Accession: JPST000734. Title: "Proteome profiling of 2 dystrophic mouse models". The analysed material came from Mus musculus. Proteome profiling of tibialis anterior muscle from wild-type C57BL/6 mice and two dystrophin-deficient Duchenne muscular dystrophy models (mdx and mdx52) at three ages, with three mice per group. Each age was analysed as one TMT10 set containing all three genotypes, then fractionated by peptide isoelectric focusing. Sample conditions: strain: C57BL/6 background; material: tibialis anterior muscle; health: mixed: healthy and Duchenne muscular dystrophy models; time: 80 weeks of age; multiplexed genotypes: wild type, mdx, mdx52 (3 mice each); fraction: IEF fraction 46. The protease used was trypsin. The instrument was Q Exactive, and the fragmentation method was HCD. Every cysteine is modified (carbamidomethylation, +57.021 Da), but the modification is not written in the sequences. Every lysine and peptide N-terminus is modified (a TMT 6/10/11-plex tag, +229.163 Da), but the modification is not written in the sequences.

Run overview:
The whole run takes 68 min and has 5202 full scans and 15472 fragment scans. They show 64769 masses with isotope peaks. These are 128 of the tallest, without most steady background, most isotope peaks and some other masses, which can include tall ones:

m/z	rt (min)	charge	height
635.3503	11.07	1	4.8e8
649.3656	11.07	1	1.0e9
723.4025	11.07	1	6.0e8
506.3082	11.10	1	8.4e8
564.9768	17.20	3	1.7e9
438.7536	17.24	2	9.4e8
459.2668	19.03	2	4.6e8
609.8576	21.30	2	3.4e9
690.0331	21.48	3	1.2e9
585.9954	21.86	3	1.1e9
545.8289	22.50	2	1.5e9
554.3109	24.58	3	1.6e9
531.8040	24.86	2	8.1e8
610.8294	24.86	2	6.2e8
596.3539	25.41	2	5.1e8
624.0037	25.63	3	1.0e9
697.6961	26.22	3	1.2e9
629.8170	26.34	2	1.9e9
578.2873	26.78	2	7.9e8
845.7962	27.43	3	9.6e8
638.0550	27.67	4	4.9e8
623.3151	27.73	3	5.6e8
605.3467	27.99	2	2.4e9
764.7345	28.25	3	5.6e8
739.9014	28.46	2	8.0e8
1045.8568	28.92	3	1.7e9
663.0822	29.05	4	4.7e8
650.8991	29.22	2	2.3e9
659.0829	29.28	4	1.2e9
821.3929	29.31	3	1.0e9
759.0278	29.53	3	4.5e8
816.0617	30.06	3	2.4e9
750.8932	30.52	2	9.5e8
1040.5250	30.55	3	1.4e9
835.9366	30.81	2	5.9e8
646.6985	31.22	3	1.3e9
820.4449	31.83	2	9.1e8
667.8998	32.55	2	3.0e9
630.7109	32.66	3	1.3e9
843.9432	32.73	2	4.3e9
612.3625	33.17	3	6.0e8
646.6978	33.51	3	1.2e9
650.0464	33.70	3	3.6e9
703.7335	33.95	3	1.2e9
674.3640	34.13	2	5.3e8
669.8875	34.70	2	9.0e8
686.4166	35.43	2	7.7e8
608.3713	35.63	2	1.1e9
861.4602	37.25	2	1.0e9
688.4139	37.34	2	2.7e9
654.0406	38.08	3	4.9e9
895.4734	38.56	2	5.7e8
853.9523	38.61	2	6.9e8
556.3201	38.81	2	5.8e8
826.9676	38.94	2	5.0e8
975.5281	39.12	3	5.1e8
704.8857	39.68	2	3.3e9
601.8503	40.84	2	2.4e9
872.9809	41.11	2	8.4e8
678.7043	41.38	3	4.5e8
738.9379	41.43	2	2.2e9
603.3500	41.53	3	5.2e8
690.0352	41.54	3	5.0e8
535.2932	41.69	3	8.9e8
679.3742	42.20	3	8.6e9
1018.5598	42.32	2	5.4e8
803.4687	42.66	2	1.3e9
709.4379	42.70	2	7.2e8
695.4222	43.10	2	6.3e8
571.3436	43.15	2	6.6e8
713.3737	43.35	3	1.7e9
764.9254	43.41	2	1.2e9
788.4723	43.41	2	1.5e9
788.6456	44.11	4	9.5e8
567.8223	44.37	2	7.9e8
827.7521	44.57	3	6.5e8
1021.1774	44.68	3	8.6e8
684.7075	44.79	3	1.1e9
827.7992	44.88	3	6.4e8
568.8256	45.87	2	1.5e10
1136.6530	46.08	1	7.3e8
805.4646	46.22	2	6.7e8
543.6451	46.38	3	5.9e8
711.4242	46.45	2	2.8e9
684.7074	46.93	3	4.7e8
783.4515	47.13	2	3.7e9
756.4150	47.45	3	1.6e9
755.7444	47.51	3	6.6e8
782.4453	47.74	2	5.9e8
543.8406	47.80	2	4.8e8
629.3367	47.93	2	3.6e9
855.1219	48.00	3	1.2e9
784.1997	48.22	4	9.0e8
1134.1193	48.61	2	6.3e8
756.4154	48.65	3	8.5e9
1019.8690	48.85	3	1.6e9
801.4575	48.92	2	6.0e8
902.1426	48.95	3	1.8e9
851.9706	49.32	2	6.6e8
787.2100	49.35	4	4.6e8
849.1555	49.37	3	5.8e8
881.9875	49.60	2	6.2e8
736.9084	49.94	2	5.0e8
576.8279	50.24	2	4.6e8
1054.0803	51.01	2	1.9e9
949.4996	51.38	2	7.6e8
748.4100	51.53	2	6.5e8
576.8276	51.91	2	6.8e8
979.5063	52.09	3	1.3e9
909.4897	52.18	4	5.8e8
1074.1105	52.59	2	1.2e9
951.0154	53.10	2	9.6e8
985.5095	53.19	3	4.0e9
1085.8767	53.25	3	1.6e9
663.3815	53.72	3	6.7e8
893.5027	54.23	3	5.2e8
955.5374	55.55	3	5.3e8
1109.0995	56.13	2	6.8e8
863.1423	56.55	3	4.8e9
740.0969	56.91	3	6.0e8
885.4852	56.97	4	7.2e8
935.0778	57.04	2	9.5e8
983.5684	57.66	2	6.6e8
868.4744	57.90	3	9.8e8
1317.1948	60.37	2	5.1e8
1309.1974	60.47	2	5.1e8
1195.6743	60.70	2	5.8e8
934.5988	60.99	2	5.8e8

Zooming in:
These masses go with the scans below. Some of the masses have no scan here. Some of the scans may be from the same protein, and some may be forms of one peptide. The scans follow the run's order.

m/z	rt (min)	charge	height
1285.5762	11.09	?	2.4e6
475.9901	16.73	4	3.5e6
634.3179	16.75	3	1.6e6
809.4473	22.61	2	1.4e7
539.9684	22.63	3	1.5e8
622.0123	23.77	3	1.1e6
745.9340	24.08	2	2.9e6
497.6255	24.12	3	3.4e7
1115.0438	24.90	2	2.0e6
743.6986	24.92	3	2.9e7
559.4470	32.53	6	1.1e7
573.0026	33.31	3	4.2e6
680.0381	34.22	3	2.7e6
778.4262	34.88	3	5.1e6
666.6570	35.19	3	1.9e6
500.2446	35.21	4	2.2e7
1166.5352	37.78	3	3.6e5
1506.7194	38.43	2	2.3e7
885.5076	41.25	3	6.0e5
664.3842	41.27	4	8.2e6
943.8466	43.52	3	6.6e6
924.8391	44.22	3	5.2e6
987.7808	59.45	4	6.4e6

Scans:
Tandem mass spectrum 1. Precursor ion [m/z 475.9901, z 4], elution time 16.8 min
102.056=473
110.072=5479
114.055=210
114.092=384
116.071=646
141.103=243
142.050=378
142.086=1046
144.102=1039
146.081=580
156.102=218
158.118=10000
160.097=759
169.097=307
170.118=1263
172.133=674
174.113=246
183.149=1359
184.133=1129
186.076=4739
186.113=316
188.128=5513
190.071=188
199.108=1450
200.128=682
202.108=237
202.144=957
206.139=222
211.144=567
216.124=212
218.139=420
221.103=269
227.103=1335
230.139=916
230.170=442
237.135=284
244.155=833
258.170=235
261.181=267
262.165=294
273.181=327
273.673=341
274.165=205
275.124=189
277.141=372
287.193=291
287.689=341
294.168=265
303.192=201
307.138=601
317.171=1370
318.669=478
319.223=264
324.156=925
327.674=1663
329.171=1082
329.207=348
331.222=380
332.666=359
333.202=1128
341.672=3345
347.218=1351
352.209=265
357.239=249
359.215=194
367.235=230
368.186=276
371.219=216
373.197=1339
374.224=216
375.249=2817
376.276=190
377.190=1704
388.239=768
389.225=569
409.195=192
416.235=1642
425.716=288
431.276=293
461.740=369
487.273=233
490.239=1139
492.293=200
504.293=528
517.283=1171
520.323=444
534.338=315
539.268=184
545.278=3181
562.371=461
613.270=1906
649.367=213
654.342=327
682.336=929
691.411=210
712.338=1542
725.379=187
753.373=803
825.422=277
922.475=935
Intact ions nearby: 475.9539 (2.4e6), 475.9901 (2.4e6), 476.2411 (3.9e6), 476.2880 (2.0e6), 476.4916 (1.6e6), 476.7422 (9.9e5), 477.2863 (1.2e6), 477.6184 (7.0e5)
Peak annotations:
613.270 y5
307.138 y5^2
712.338 y6
825.422 y7
922.475 y8
461.740 y8^2
287.193 b1
416.235 b2
545.278 b3
682.336 b4
341.672 b4^2
753.373 b5
377.190 b5^2
425.716 b6^2
490.239 b7^2
332.666 b4-H2O^2
368.186 b5-H2O^2
388.239 a2
517.283 a3
654.342 a4
725.379 a5
324.156 internal-PEP
409.195 internal-HRD
102.056 imm(E)
110.072 imm(H)
230.170 cleaved tag
Suggested sequence: GEEHAPEPIVHRDEG
Reliability: 99%
Protein: a variant or close relative of Cardiomyopathy-associated protein 5 (Cmya5, Q70KF4)

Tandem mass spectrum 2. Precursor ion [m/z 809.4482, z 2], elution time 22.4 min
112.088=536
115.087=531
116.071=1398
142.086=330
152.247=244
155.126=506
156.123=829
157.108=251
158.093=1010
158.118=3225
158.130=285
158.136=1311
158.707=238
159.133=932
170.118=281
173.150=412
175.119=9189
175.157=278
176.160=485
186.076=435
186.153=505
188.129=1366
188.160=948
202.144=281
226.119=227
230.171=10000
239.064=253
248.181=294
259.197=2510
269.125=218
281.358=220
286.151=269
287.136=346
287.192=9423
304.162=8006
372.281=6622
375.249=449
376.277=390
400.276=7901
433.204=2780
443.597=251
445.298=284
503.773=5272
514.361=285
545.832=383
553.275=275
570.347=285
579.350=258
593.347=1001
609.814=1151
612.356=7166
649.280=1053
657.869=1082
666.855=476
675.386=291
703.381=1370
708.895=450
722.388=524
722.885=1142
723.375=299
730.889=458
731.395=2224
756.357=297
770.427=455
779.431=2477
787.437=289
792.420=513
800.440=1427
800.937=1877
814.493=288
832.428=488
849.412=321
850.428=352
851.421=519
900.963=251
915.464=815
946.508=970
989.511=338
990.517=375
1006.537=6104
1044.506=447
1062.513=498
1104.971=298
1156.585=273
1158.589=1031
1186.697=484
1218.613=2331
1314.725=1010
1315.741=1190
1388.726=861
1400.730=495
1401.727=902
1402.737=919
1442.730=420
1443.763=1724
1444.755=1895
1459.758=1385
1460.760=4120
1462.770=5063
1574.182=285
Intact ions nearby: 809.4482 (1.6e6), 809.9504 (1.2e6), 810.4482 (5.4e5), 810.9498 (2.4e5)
Peak annotations:
175.119 y1
304.162 y2
433.204 y3
649.280 y5
1006.537 y6
503.773 y6^2
1218.613 y8
609.814 y8^2
287.192 b1
400.276 b2
612.356 b4
593.347 b7^2
1314.725 b8
657.869 b8^2
1443.763 b9
722.388 b9^2
157.108 y1-H2O
158.093 y1-NH3
286.151 y2-H2O
287.136 y2-NH3
989.511 y6-NH3
259.197 a1
372.281 a2
800.440 precursor-H2O^2
800.937 precursor-NH3^2
445.298 internal-KS
570.347 internal-PDK
703.381 internal-KSEE
915.464 internal-PDKSEE
112.088 imm(R-NH3)
230.171 cleaved tag
990.517 y6-NH3 iso1
1444.755 b9 iso1
Suggested sequence: GLPDKSEEER
Reliability: 99%
Protein: Voltage-dependent L-type calcium channel subunit alpha-1S (Cacna1s, Q02789)

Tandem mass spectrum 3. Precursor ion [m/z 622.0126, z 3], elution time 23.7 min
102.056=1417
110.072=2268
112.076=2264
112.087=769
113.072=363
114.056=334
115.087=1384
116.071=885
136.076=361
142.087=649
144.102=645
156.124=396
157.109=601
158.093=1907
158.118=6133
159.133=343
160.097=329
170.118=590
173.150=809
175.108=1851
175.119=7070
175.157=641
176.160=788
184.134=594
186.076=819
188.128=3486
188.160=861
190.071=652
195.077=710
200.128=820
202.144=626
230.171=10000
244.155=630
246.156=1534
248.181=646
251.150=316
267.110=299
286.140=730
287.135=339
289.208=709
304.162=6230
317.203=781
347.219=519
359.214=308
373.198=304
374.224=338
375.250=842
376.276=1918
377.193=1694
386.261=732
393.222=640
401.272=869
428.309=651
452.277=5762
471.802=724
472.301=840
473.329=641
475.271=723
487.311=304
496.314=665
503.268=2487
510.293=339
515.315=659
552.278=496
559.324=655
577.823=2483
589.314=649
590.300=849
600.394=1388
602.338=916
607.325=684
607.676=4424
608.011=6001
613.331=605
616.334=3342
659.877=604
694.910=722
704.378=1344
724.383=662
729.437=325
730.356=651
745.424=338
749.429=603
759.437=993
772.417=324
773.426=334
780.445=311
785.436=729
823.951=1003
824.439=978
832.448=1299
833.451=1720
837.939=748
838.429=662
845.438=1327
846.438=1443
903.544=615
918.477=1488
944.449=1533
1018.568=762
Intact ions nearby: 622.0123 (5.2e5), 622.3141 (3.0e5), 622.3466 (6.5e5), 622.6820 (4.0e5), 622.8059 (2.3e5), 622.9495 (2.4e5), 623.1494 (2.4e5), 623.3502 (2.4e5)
Peak annotations:
175.119 y1
304.162 y2
903.544 y5
452.277 y5^2
1018.568 y6
559.324 y7^2
317.203 b1
374.224 b2
503.268 b3
590.300 b4
780.445 b10^2
157.109 y1-H2O
158.093 y1-NH3
287.135 y2-NH3
289.208 a1
475.271 a3
600.394 internal-LKE
729.437 internal-LKEE
102.056 imm(E)
112.087 imm(R-NH3)
230.171 cleaved tag
Suggested sequence: SGESRVDLKEER at M+1
Reliability: 90%
Protein: Cardiomyopathy-associated protein 5 (Cmya5, Q70KF4)

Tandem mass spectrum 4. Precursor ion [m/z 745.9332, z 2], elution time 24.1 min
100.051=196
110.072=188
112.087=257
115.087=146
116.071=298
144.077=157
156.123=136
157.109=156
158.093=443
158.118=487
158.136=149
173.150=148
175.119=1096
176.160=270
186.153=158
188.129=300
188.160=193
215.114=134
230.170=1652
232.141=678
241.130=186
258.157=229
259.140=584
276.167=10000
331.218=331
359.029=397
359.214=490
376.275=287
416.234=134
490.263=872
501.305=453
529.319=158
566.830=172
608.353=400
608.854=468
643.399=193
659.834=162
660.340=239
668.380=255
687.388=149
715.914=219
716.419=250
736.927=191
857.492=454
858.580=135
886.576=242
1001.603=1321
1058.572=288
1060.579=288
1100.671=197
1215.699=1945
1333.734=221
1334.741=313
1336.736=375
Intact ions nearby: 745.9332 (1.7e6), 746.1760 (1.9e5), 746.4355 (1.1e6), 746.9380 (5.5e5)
Peak annotations:
175.119 y1
276.167 y2
490.263 y4
566.830 y8^2
359.214 b1
416.234 b2
529.319 b3
886.576 b4
1001.603 b5
501.305 b5^2
1100.671 b6
1215.699 b7
608.353 b7^2
157.109 y1-H2O
158.093 y1-NH3
258.157 y2-H2O
259.140 y2-NH3
331.218 a1
858.580 a4
736.927 precursor-H2O^2
643.399 internal-GLKD
687.388 internal-KDVD
112.087 imm(R-NH3)
230.170 cleaved tag
608.854 b7^2 iso1
Suggested sequence: EGLKDVDTR
Reliability: 99%
Protein: Iron-sulfur clusters transporter ABCB7, mitochondrial (Abcb7, Q61102)

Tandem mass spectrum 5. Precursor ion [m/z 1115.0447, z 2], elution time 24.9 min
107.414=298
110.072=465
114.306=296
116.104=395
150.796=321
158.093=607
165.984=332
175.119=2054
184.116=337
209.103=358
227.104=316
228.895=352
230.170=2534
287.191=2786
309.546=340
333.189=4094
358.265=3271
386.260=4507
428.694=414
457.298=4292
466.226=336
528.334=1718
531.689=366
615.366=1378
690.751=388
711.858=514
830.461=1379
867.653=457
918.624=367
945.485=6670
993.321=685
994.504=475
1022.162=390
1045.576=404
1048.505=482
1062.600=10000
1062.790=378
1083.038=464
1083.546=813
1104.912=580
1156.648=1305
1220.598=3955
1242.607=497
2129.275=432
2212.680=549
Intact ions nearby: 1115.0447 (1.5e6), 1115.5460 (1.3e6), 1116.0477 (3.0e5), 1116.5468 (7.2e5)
Peak annotations:
175.119 y1
333.189 y3
287.191 b1
386.260 b2
457.298 b3
528.334 b4
615.366 b5
830.461 b7
945.485 b8
1242.607 b11
158.093 y1-NH3
994.504 y10-CH4SO
1220.598 y12-CH4SO
358.265 a2
1083.038 precursor-CH4SO^2
209.103 internal-AH
227.104 internal-PE
110.072 imm(H)
230.170 cleaved tag
1083.546 precursor-CH4SO^2 iso1
Suggested sequence: GVAASTNDPEAAHAM[Oxidation]LDSAR
Reliability: 99%
Protein: Talin-2 (Tln2, Q71LX4)

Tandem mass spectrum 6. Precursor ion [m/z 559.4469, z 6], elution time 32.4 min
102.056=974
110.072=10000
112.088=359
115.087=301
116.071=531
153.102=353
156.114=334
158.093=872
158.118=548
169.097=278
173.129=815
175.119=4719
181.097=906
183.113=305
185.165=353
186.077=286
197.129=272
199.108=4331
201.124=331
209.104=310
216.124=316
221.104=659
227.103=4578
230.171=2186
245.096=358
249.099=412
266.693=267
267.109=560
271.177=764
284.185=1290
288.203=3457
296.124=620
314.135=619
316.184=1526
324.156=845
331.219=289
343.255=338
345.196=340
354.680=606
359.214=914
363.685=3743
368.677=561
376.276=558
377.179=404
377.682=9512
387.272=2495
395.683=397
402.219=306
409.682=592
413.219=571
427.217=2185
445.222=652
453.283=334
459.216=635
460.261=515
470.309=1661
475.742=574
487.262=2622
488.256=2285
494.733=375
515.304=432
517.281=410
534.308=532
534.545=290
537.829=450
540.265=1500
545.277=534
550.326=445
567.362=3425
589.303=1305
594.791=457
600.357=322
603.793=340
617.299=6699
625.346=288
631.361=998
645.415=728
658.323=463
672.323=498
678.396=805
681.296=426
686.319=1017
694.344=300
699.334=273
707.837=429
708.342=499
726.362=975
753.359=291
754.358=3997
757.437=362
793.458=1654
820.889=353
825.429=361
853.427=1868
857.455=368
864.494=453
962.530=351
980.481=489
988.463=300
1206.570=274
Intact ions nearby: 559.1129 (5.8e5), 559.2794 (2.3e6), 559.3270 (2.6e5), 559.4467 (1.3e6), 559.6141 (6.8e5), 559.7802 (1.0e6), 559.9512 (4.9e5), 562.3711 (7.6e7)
Peak annotations:
175.119 y1
288.203 y2
387.272 y3
534.308 y4
631.361 y5
316.184 y5^2
857.455 y7
359.214 b1
488.256 b2
617.299 b3
754.358 b4
377.682 b4^2
853.427 b5
427.217 b5^2
475.742 b6^2
540.265 b7^2
988.463 b23^3
158.093 y1-NH3
271.177 y2-NH3
470.309 y4-CH4SO
517.281 y4-NH3
567.362 y5-CH4SO
284.185 y5-CH4SO^2
793.458 y7-CH4SO
864.494 y8-CH4SO
368.677 b4-H2O^2
331.219 a1
460.261 a2
589.303 a3
726.362 a4
825.429 a5
169.097 internal-AP
173.129 internal-SI-CO
183.113 internal-SI-H2O
197.129 internal-VP
199.108 internal-PE-CO
201.124 internal-SI
209.104 internal-HA
227.103 internal-PE
245.096 internal-PM[Oxidation]
249.099 internal-EH-H2O
267.109 internal-EH
296.124 internal-PES-H2O
314.135 internal-PES
324.156 internal-PEP
102.056 imm(E)
110.072 imm(H)
112.088 imm(R-NH3)
230.171 cleaved tag
Suggested sequence: EEEHVPEPESIVHREEEHAPEPM[Oxidation]VLR at M+2
Reliability: 98%
Protein: a variant or close relative of Cardiomyopathy-associated protein 5 (Cmya5, Q70KF4)

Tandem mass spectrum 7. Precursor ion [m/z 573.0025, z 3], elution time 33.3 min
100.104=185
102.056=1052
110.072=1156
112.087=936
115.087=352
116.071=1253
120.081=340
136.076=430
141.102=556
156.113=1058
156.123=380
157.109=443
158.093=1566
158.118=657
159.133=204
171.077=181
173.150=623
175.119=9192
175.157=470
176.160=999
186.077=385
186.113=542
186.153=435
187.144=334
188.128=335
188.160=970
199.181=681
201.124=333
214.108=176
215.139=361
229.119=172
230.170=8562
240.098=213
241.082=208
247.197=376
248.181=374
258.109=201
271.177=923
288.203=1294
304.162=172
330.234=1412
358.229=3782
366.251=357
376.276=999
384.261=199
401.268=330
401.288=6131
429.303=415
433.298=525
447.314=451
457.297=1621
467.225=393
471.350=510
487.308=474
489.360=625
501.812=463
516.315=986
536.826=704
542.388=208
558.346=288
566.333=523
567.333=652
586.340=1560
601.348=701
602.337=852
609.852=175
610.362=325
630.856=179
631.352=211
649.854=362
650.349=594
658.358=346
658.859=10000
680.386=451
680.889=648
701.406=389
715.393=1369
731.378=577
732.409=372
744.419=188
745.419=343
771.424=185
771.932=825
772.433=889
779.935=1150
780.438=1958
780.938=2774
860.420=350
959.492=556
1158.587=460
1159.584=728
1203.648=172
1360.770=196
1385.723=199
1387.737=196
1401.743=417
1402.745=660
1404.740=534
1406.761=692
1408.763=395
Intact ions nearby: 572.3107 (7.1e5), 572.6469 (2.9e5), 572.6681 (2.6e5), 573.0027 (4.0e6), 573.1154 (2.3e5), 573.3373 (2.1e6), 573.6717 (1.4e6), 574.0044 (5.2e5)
Peak annotations:
175.119 y1
288.203 y2
401.288 y3
516.315 y4
501.812 y6^2
566.333 y7^2
630.856 y8^2
680.386 y9^2
358.229 b1
457.297 b2
586.340 b3
536.826 b5^2
601.348 b6^2
658.859 b7^2
157.109 y1-H2O
158.093 y1-NH3
271.177 y2-NH3
384.261 y3-NH3
649.854 b7-H2O^2
650.349 b7-NH3^2
330.234 a1
429.303 a2
558.346 a3
567.333 precursor-NH3^3
201.124 internal-VE-CO
229.119 internal-VE
487.308 internal-EK
602.337 internal-KED
731.378 internal-EKED
102.056 imm(E)
112.087 imm(R-NH3)
230.170 cleaved tag
631.352 y8^2 iso1
680.889 y9^2 iso1
Suggested sequence: QVEEKEDLLR
Reliability: 99%
Protein: Swi5-dependent recombination DNA repair protein 1 homolog (Sfr1, Q8BP27)

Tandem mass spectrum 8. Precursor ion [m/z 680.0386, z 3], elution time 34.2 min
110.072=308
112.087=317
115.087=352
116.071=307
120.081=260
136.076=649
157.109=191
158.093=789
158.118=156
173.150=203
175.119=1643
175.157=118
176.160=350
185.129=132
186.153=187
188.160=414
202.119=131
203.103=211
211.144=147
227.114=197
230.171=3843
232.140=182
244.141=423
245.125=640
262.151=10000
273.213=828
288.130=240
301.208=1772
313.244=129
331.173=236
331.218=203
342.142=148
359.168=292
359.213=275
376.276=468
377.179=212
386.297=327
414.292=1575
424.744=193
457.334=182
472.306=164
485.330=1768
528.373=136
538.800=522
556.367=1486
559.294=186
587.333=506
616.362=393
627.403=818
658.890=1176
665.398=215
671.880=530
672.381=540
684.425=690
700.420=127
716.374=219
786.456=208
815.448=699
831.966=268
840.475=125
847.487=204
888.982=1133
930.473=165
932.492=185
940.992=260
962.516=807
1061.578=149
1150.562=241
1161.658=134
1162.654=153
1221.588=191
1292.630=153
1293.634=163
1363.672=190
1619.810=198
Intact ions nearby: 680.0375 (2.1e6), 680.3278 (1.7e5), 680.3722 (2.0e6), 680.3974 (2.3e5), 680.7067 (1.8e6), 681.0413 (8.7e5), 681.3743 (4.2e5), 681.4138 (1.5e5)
Peak annotations:
175.119 y1
262.151 y2
377.179 y3
424.744 y5^2
538.800 y7^2
301.208 b1
414.292 b2
485.330 b3
556.367 b4
627.403 b5
684.425 b6
847.487 b7
962.516 b8
1061.578 b9
888.982 b13^2
932.492 b14^2
157.109 y1-H2O
158.093 y1-NH3
244.141 y2-H2O
245.125 y2-NH3
359.168 y3-H2O
273.213 a1
386.297 a2
457.334 a3
528.373 a4
185.129 internal-LA
472.306 internal-KN
587.333 internal-KNN[Deamidated]
700.420 internal-VEKN
716.374 internal-EKNN[Deamidated]
112.087 imm(R-NH3)
136.076 imm(Y)
230.171 cleaved tag
Suggested sequence: ALAAAGYDVEKNN[Deamidated]SR
Reliability: 99%
Protein: Histone H1.2 (H1-2, P15864) (or a close relative)

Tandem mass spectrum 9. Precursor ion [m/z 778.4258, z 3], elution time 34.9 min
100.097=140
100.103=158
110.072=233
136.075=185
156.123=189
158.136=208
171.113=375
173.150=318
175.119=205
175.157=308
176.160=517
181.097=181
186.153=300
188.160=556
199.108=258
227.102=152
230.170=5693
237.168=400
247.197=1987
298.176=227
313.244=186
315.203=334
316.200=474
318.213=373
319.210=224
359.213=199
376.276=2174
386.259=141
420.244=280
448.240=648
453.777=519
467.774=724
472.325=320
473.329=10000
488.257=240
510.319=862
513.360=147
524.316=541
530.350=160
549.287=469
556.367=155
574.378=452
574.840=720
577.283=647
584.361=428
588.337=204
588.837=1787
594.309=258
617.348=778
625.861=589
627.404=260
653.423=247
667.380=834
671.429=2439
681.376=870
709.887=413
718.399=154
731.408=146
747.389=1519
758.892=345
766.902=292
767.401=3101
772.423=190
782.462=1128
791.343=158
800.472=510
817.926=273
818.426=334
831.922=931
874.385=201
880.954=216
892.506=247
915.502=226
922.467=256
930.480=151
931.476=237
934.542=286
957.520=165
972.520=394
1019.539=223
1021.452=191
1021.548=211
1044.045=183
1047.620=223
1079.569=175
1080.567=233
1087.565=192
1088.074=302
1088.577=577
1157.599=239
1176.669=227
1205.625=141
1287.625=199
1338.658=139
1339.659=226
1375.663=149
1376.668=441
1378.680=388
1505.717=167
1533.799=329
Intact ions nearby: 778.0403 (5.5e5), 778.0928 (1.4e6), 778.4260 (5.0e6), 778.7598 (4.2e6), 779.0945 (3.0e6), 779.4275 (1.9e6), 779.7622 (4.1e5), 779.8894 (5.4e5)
Peak annotations:
376.276 y1
473.329 y2
237.168 y2^2
574.378 y3
671.429 y4
800.472 y5
915.502 y6
972.520 y7
1157.599 y9
448.240 b1
577.283 b2
934.542 b3
467.774 b3^2
1047.620 b4
524.316 b4^2
1176.669 b5
588.837 b5^2
617.348 b6^2
681.376 b7^2
709.887 b8^2
1533.799 b9
767.401 b9^2
831.922 b10^2
556.367 y3-H2O
653.423 y4-H2O
782.462 y5-H2O
758.892 b9-NH3^2
922.467 b12-NH3^2
420.244 a1
549.287 a2
772.423 precursor-H2O^3
171.113 internal-PT-CO
181.097 internal-PT-H2O
199.108 internal-PT
227.102 internal-EP
230.170 cleaved tag
Suggested sequence: W[Dioxidation]EKLEGQGDEPTPK
Reliability: 90%
Protein: Protein SGT1 homolog (Sugt1, Q9CX34)

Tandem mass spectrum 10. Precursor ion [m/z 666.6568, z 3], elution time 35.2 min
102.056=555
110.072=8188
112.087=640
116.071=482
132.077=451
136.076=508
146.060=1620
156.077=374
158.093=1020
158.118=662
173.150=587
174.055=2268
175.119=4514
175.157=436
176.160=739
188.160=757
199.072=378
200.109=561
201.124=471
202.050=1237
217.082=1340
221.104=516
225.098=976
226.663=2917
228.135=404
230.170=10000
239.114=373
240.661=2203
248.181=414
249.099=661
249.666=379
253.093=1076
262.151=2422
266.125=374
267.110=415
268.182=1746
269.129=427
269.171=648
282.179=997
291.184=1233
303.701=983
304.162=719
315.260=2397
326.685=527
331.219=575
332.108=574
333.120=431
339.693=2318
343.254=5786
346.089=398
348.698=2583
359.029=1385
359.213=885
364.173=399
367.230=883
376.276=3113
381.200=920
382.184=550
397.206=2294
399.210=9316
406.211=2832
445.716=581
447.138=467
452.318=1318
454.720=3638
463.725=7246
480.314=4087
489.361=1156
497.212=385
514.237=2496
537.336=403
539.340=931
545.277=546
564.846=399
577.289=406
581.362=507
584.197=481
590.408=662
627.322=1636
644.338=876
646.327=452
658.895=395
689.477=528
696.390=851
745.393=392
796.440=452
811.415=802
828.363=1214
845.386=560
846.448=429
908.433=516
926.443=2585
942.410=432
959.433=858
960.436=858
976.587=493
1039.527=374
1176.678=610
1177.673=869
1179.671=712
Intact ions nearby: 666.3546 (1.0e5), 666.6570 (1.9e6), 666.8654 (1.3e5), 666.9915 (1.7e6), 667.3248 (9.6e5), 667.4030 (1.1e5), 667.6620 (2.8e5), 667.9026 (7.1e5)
Peak annotations:
175.119 y1
262.151 y2
399.210 y3
200.109 y3^2
514.237 y4
627.322 y5
845.386 y6
959.433 y7
828.363 y13^2
343.254 b1
480.314 b2
240.661 b2^2
581.362 b3
291.184 b3^2
696.390 b4
348.698 b4^2
811.415 b5
406.211 b5^2
926.443 b6
463.725 b6^2
1039.527 b7
577.289 b8^2
158.093 y1-NH3
381.200 y3-H2O
382.184 y3-NH3
497.212 y4-NH3
942.410 y7-NH3
282.179 b3-H2O^2
339.693 b4-H2O^2
397.206 b5-H2O^2
908.433 b6-H2O
454.720 b6-H2O^2
315.260 a1
452.318 a2
199.072 internal-TD-H2O
217.082 internal-TD
221.104 internal-HT-H2O
225.098 internal-HS
228.135 internal-LN
239.114 internal-HT
253.093 internal-DH
332.108 internal-TDD
333.120 internal-NW[Dioxidation]
346.089 internal-DDD
447.138 internal-TDDD
110.072 imm(H)
112.087 imm(R-NH3)
230.170 cleaved tag
960.436 y7 iso1
Suggested sequence: LHTDDDLNW[Dioxidation]LDHSR
Reliability: 90%
Protein: Talin-2 (Tln2, Q71LX4)

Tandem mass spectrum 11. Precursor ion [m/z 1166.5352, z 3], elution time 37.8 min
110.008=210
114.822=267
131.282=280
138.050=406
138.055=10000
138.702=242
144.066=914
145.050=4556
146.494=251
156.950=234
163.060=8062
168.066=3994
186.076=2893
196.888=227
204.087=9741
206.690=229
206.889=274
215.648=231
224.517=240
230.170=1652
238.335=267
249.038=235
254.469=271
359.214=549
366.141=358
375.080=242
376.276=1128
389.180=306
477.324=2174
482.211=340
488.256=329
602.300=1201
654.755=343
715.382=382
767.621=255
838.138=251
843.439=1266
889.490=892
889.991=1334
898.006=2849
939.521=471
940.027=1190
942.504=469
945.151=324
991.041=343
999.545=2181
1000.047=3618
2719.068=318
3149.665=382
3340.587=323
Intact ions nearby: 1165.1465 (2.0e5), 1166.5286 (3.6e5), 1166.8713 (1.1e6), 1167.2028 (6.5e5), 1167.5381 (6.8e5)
Peak annotations:
376.276 y1
477.324 y2
359.214 b1
488.256 b2
602.300 b3
715.382 b4
843.439 b5
942.504 b6
138.055 ox HexNAc fragment
144.066 ox HexNAc fragment
168.066 ox HexNAc-2H2O
186.076 ox HexNAc-H2O
204.087 ox HexNAc
366.141 ox HexHexNAc
898.006 Y0^2
999.545 Y1^2
230.170 cleaved tag
1000.047 Y1^2 iso1
Suggested sequence: EENLQVYN[Glycan:HexNAc2Hex8]VTK
Reliability: 90%
Protein: Triadin (Trdn, E9Q9K5)

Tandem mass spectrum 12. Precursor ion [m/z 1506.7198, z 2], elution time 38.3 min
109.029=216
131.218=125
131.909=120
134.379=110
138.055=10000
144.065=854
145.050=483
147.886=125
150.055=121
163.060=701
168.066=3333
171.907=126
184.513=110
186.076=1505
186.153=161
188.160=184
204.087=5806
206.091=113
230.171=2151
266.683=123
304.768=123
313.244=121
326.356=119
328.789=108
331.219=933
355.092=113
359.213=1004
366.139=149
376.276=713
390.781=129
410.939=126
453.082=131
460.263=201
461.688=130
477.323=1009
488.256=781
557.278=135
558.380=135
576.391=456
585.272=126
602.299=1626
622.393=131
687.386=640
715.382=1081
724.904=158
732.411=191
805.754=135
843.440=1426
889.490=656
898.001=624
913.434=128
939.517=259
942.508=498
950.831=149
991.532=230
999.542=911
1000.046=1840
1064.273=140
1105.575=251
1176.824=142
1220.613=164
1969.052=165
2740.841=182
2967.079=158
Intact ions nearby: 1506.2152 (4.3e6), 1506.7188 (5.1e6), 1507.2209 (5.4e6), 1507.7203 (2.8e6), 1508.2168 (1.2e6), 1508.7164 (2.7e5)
Peak annotations:
376.276 y1
477.323 y2
576.391 y3
359.213 b1
488.256 b2
602.299 b3
715.382 b4
843.440 b5
942.508 b6
1105.575 b7
558.380 y3-H2O
585.272 b3-NH3
331.219 a1
460.263 a2
687.386 a4
138.055 ox HexNAc fragment
144.065 ox HexNAc fragment
168.066 ox HexNAc-2H2O
186.076 ox HexNAc-H2O
204.087 ox HexNAc
366.139 ox HexHexNAc
898.001 Y0^2
999.542 Y1^2
230.171 cleaved tag
1000.046 Y1^2 iso1
Suggested sequence: EENLQVYN[Glycan:HexNAc2Hex5]VTK at M+1
Reliability: 90%
Protein: Triadin (Trdn, E9Q9K5)

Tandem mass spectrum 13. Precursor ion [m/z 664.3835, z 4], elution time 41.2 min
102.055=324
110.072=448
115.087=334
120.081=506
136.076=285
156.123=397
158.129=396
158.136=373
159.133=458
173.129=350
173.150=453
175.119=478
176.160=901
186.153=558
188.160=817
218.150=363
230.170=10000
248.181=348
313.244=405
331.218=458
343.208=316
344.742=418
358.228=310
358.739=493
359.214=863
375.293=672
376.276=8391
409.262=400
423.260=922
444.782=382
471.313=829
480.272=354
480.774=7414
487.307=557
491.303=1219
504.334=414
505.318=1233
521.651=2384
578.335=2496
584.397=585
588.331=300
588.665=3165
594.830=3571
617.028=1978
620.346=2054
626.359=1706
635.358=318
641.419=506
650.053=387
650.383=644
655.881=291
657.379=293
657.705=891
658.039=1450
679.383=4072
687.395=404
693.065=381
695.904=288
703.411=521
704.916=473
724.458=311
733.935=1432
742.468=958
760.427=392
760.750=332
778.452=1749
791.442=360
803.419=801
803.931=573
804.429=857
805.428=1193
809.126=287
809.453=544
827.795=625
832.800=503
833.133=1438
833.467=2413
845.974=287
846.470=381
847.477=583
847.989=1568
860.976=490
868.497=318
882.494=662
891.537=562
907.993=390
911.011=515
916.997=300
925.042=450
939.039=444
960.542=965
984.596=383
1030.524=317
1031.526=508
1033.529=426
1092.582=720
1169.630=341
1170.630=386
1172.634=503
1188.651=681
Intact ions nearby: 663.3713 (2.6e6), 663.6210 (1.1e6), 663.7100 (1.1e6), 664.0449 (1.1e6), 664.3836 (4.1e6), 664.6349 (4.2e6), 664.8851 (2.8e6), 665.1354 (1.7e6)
Peak annotations:
376.276 y1
491.303 y2
578.335 y3
679.383 y4
778.452 y5
891.537 y6
733.935 y8^2
791.442 y9^2
847.989 y10^2
359.214 b1
358.739 b2^2
423.260 b3^2
960.542 b4
480.774 b4^2
1188.651 b6
594.830 b6^2
882.494 b8^2
588.665 b8^3
939.039 b9^2
626.359 b9^3
693.065 b11^3
1092.582 y7-NH3
331.218 a1
487.307 internal-KE
102.055 imm(E)
230.170 cleaved tag
Suggested sequence: EKEDLDKW[Dioxidation]IVTSDK
Reliability: 90%
Protein: Complex I intermediate-associated protein 30, mitochondrial (Ndufaf1, Q9CWX2)

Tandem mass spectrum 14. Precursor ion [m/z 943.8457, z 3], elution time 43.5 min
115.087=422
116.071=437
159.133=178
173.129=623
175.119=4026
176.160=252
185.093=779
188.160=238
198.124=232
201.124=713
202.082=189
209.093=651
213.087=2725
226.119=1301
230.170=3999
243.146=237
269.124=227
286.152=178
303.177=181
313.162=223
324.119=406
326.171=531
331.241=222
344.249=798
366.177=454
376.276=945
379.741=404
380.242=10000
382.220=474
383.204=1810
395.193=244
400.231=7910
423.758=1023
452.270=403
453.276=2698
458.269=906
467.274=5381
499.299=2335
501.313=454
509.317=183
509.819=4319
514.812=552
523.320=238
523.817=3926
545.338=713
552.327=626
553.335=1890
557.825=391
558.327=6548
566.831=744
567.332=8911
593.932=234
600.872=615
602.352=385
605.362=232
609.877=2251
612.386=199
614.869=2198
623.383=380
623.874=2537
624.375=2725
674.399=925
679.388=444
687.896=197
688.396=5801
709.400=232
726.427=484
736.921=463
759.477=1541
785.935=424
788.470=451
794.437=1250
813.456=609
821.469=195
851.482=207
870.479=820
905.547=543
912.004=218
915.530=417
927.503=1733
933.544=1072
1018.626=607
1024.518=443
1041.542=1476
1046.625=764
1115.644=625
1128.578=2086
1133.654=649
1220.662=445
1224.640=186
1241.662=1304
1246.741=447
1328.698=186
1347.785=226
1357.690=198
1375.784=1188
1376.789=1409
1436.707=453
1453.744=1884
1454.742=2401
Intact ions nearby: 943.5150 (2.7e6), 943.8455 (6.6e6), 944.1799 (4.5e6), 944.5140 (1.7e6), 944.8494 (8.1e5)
Peak annotations:
175.119 y1
303.177 y2
400.231 y3
499.299 y4
612.386 y5
726.427 y6
813.456 y7
870.479 y8
927.503 y9
1041.542 y10
1128.578 y11
1241.662 y12
1453.744 y14
759.477 b3
380.242 b3^2
423.758 b4^2
933.544 b5
467.274 b5^2
1046.625 b6
523.817 b6^2
1133.654 b7
567.332 b7^2
1246.741 b8
623.874 b8^2
1375.784 b9
688.396 b9^2
736.921 b10^2
794.437 b11^2
286.152 y2-NH3
382.220 y3-H2O
383.204 y3-NH3
709.400 y6-NH3
1024.518 y10-NH3
1224.640 y12-NH3
1436.707 y14-NH3
915.530 b5-H2O
458.269 b5-H2O^2
514.812 b6-H2O^2
1115.644 b7-H2O
558.327 b7-H2O^2
614.869 b8-H2O^2
679.388 b9-H2O^2
905.547 a5
1018.626 a6
1347.785 a9
173.129 internal-SI-CO
185.093 internal-PD-CO
198.124 internal-PQ-CO
201.124 internal-SI
202.082 internal-SN
213.087 internal-PD
226.119 internal-PQ
326.171 internal-PDL
230.170 cleaved tag
624.375 b8^2 iso1
1376.789 b9 iso1
1454.742 y14 iso1
Suggested sequence: GKDSSISLEPDLSNGGSNIVPQR at M+1
Reliability: 99%
Protein: Cardiomyopathy-associated protein 5 (Cmya5, Q70KF4)

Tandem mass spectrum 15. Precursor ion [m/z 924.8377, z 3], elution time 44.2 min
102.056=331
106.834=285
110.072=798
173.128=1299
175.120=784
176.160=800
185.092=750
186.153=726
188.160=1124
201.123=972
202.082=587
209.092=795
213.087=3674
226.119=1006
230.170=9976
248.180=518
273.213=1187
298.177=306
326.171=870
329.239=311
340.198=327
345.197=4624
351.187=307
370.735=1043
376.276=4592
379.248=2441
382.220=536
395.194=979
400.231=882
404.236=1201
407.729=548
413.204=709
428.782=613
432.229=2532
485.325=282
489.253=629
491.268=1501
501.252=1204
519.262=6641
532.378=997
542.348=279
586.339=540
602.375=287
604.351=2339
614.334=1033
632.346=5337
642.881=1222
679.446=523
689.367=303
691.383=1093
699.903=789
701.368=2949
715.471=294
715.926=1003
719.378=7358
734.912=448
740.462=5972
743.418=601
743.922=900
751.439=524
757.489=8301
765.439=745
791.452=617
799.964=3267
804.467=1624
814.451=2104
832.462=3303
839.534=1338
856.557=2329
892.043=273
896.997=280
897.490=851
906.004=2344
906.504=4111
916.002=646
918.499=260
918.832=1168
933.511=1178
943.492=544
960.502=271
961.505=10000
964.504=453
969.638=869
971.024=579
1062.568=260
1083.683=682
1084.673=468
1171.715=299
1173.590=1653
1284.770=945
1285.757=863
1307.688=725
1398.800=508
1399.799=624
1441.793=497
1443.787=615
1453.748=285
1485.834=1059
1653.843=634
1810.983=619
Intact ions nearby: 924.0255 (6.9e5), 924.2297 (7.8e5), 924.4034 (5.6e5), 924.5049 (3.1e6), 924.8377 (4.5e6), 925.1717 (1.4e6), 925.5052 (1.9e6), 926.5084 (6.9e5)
Peak annotations:
376.276 y1
532.378 y2
757.489 y4
379.248 y4^2
856.557 y5
428.782 y5^2
969.638 y6
485.325 y6^2
1083.683 y7
542.348 y7^2
1284.770 y10
642.881 y10^2
1398.800 y11
699.903 y11^2
1485.834 y12
743.418 y12^2
799.964 y13^2
1810.983 y15
906.004 y15^2
345.197 b1
432.229 b2
519.262 b3
632.346 b4
719.378 b5
832.462 b6
961.505 b7
1173.590 b9
740.462 y4-NH3
370.735 y4-NH3^2
839.534 y5-NH3
734.912 y12-NH3^2
791.452 y13-NH3^2
896.997 y15-H2O^2
897.490 y15-NH3^2
501.252 b3-H2O
614.334 b4-H2O
701.368 b5-H2O
814.451 b6-H2O
943.492 b7-H2O
404.236 a2
491.268 a3
604.351 a4
691.383 a5
804.467 a6
933.511 a7
918.499 precursor-H2O^3
918.832 precursor-NH3^3
173.128 internal-SI-CO
185.092 internal-PD-CO
201.123 internal-SI
202.082 internal-SN
213.087 internal-PD
226.119 internal-PQ
326.171 internal-PDL
382.220 internal-PQR
413.204 internal-PDLS
102.056 imm(E)
230.170 cleaved tag
743.922 y12^2 iso1
906.504 y15^2 iso1
1399.799 y11 iso1
Suggested sequence: DSSISLEPDLSNGGSNIVPQRK at M+1
Reliability: 99%
Protein: Cardiomyopathy-associated protein 5 (Cmya5, Q70KF4)

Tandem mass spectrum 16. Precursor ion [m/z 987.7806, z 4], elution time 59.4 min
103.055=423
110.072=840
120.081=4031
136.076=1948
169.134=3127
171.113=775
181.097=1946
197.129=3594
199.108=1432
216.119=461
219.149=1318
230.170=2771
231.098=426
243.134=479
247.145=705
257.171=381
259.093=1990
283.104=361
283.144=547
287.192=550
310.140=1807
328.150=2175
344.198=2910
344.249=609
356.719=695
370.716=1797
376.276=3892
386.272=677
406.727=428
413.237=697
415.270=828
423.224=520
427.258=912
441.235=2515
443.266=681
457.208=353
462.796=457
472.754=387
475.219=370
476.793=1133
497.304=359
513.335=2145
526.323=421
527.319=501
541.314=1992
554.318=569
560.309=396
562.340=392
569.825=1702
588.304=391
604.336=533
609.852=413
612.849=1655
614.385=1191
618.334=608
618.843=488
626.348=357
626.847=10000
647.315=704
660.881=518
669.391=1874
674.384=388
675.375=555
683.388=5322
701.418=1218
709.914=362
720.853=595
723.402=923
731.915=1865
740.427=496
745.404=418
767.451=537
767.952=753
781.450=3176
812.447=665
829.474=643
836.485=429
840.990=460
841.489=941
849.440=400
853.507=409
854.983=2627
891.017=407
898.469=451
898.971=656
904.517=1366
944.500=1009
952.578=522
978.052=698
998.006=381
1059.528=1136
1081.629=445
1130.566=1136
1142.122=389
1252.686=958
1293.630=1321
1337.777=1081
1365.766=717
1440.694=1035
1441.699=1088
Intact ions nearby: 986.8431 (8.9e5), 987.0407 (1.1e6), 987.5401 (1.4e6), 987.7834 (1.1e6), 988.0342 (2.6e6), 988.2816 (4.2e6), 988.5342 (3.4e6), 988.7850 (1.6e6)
Peak annotations:
376.276 y1
513.335 y2
257.171 y2^2
614.385 y3
701.418 y4
829.474 y5
944.500 y6
472.754 y6^2
1059.528 y7
1130.566 y8
1293.630 y9
647.315 y9^2
1440.694 y10
720.853 y10^2
386.272 b1
740.427 b4
370.716 b4^2
853.507 b5
427.258 b5^2
952.578 b6
476.793 b6^2
1081.629 b7
541.314 b7^2
569.825 b8^2
1252.686 b9
626.847 b9^2
1365.766 b10
683.388 b10^2
731.915 b11^2
781.450 b12^2
854.983 b13^2
904.517 b14^2
978.052 b15^2
812.447 y5-NH3
406.727 y5-NH3^2
497.304 b2-NH3
723.402 b4-NH3
836.485 b5-NH3
618.334 b9-NH3^2
674.384 b10-H2O^2
1337.777 a10
169.134 internal-PV-CO
171.113 internal-PT-CO
181.097 internal-PT-H2O
197.129 internal-PV
199.108 internal-PT
219.149 internal-VF-CO
231.098 internal-TE
243.134 internal-EL
247.145 internal-VF
310.140 internal-PTE-H2O
328.150 internal-PTE
344.198 internal-PVF
441.235 internal-PTEL
443.266 internal-PVFV
475.219 internal-FPTE
554.318 internal-PTELI
110.072 imm(H)
120.081 imm(F)
136.076 imm(Y)
230.170 cleaved tag
1441.699 y10 iso1
Suggested sequence: RQPELVEGNLPVFVFPTELIFYADDQSTHK
Reliability: 99%
Protein: Motile sperm domain-containing protein 1 (Mospd1, Q8VEL0)

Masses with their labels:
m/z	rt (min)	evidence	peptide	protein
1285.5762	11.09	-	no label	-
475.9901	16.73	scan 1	GEEHAPEPIVHRDEG	a variant or close relative of Cmya5
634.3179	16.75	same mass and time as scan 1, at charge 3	GEEHAPEPIVHRDEG	a variant or close relative of Cmya5
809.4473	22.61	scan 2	GLPDKSEEER	Cacna1s
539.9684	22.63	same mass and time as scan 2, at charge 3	GLPDKSEEER	Cacna1s
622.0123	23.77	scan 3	SGESRVDLKEER at M+1	Cmya5
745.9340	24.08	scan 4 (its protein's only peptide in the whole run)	EGLKDVDTR	Abcb7 (rests on one peptide)
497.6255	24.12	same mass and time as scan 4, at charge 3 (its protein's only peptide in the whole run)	EGLKDVDTR	Abcb7 (rests on one peptide)
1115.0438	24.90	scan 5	GVAASTNDPEAAHAM[Oxidation]LDSAR	Tln2
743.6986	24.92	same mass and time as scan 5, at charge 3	GVAASTNDPEAAHAM[Oxidation]LDSAR	Tln2
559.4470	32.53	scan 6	EEEHVPEPESIVHREEEHAPEPM[Oxidation]VLR at M+2	a variant or close relative of Cmya5
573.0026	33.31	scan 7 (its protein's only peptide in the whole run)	QVEEKEDLLR	Sfr1 (rests on one peptide)
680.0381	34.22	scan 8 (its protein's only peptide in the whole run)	ALAAAGYDVEKNN[Deamidated]SR	H1-2 (or a close relative) (rests on one peptide)
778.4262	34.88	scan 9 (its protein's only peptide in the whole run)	W[Dioxidation]EKLEGQGDEPTPK	Sugt1 (rests on one peptide)
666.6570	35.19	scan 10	LHTDDDLNW[Dioxidation]LDHSR	Tln2
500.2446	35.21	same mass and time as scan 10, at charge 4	LHTDDDLNW[Dioxidation]LDHSR	Tln2
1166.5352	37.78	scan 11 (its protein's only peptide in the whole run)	EENLQVYN[Glycan:HexNAc2Hex8]VTK	Trdn (rests on one peptide)
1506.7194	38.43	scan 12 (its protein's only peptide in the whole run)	EENLQVYN[Glycan:HexNAc2Hex5]VTK at M+1	Trdn (rests on one peptide)
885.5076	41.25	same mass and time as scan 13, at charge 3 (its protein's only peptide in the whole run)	EKEDLDKW[Dioxidation]IVTSDK	Ndufaf1 (rests on one peptide)
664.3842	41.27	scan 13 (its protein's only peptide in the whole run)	EKEDLDKW[Dioxidation]IVTSDK	Ndufaf1 (rests on one peptide)
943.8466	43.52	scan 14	GKDSSISLEPDLSNGGSNIVPQR at M+1	Cmya5
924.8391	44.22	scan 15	DSSISLEPDLSNGGSNIVPQRK at M+1	Cmya5
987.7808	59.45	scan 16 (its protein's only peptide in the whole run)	RQPELVEGNLPVFVFPTELIFYADDQSTHK	Mospd1 (rests on one peptide)

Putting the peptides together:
- Scans 1, 3, 6, 14 and 15: 5 peptides of Cardiomyopathy-associated protein 5 (Cmya5, Q70KF4) or of its close relatives.
- Scans 5 and 10: 2 peptides of Talin-2 (Tln2, Q71LX4). These scans cover residues 167-180 and 1140-1159 of its 2375 residues.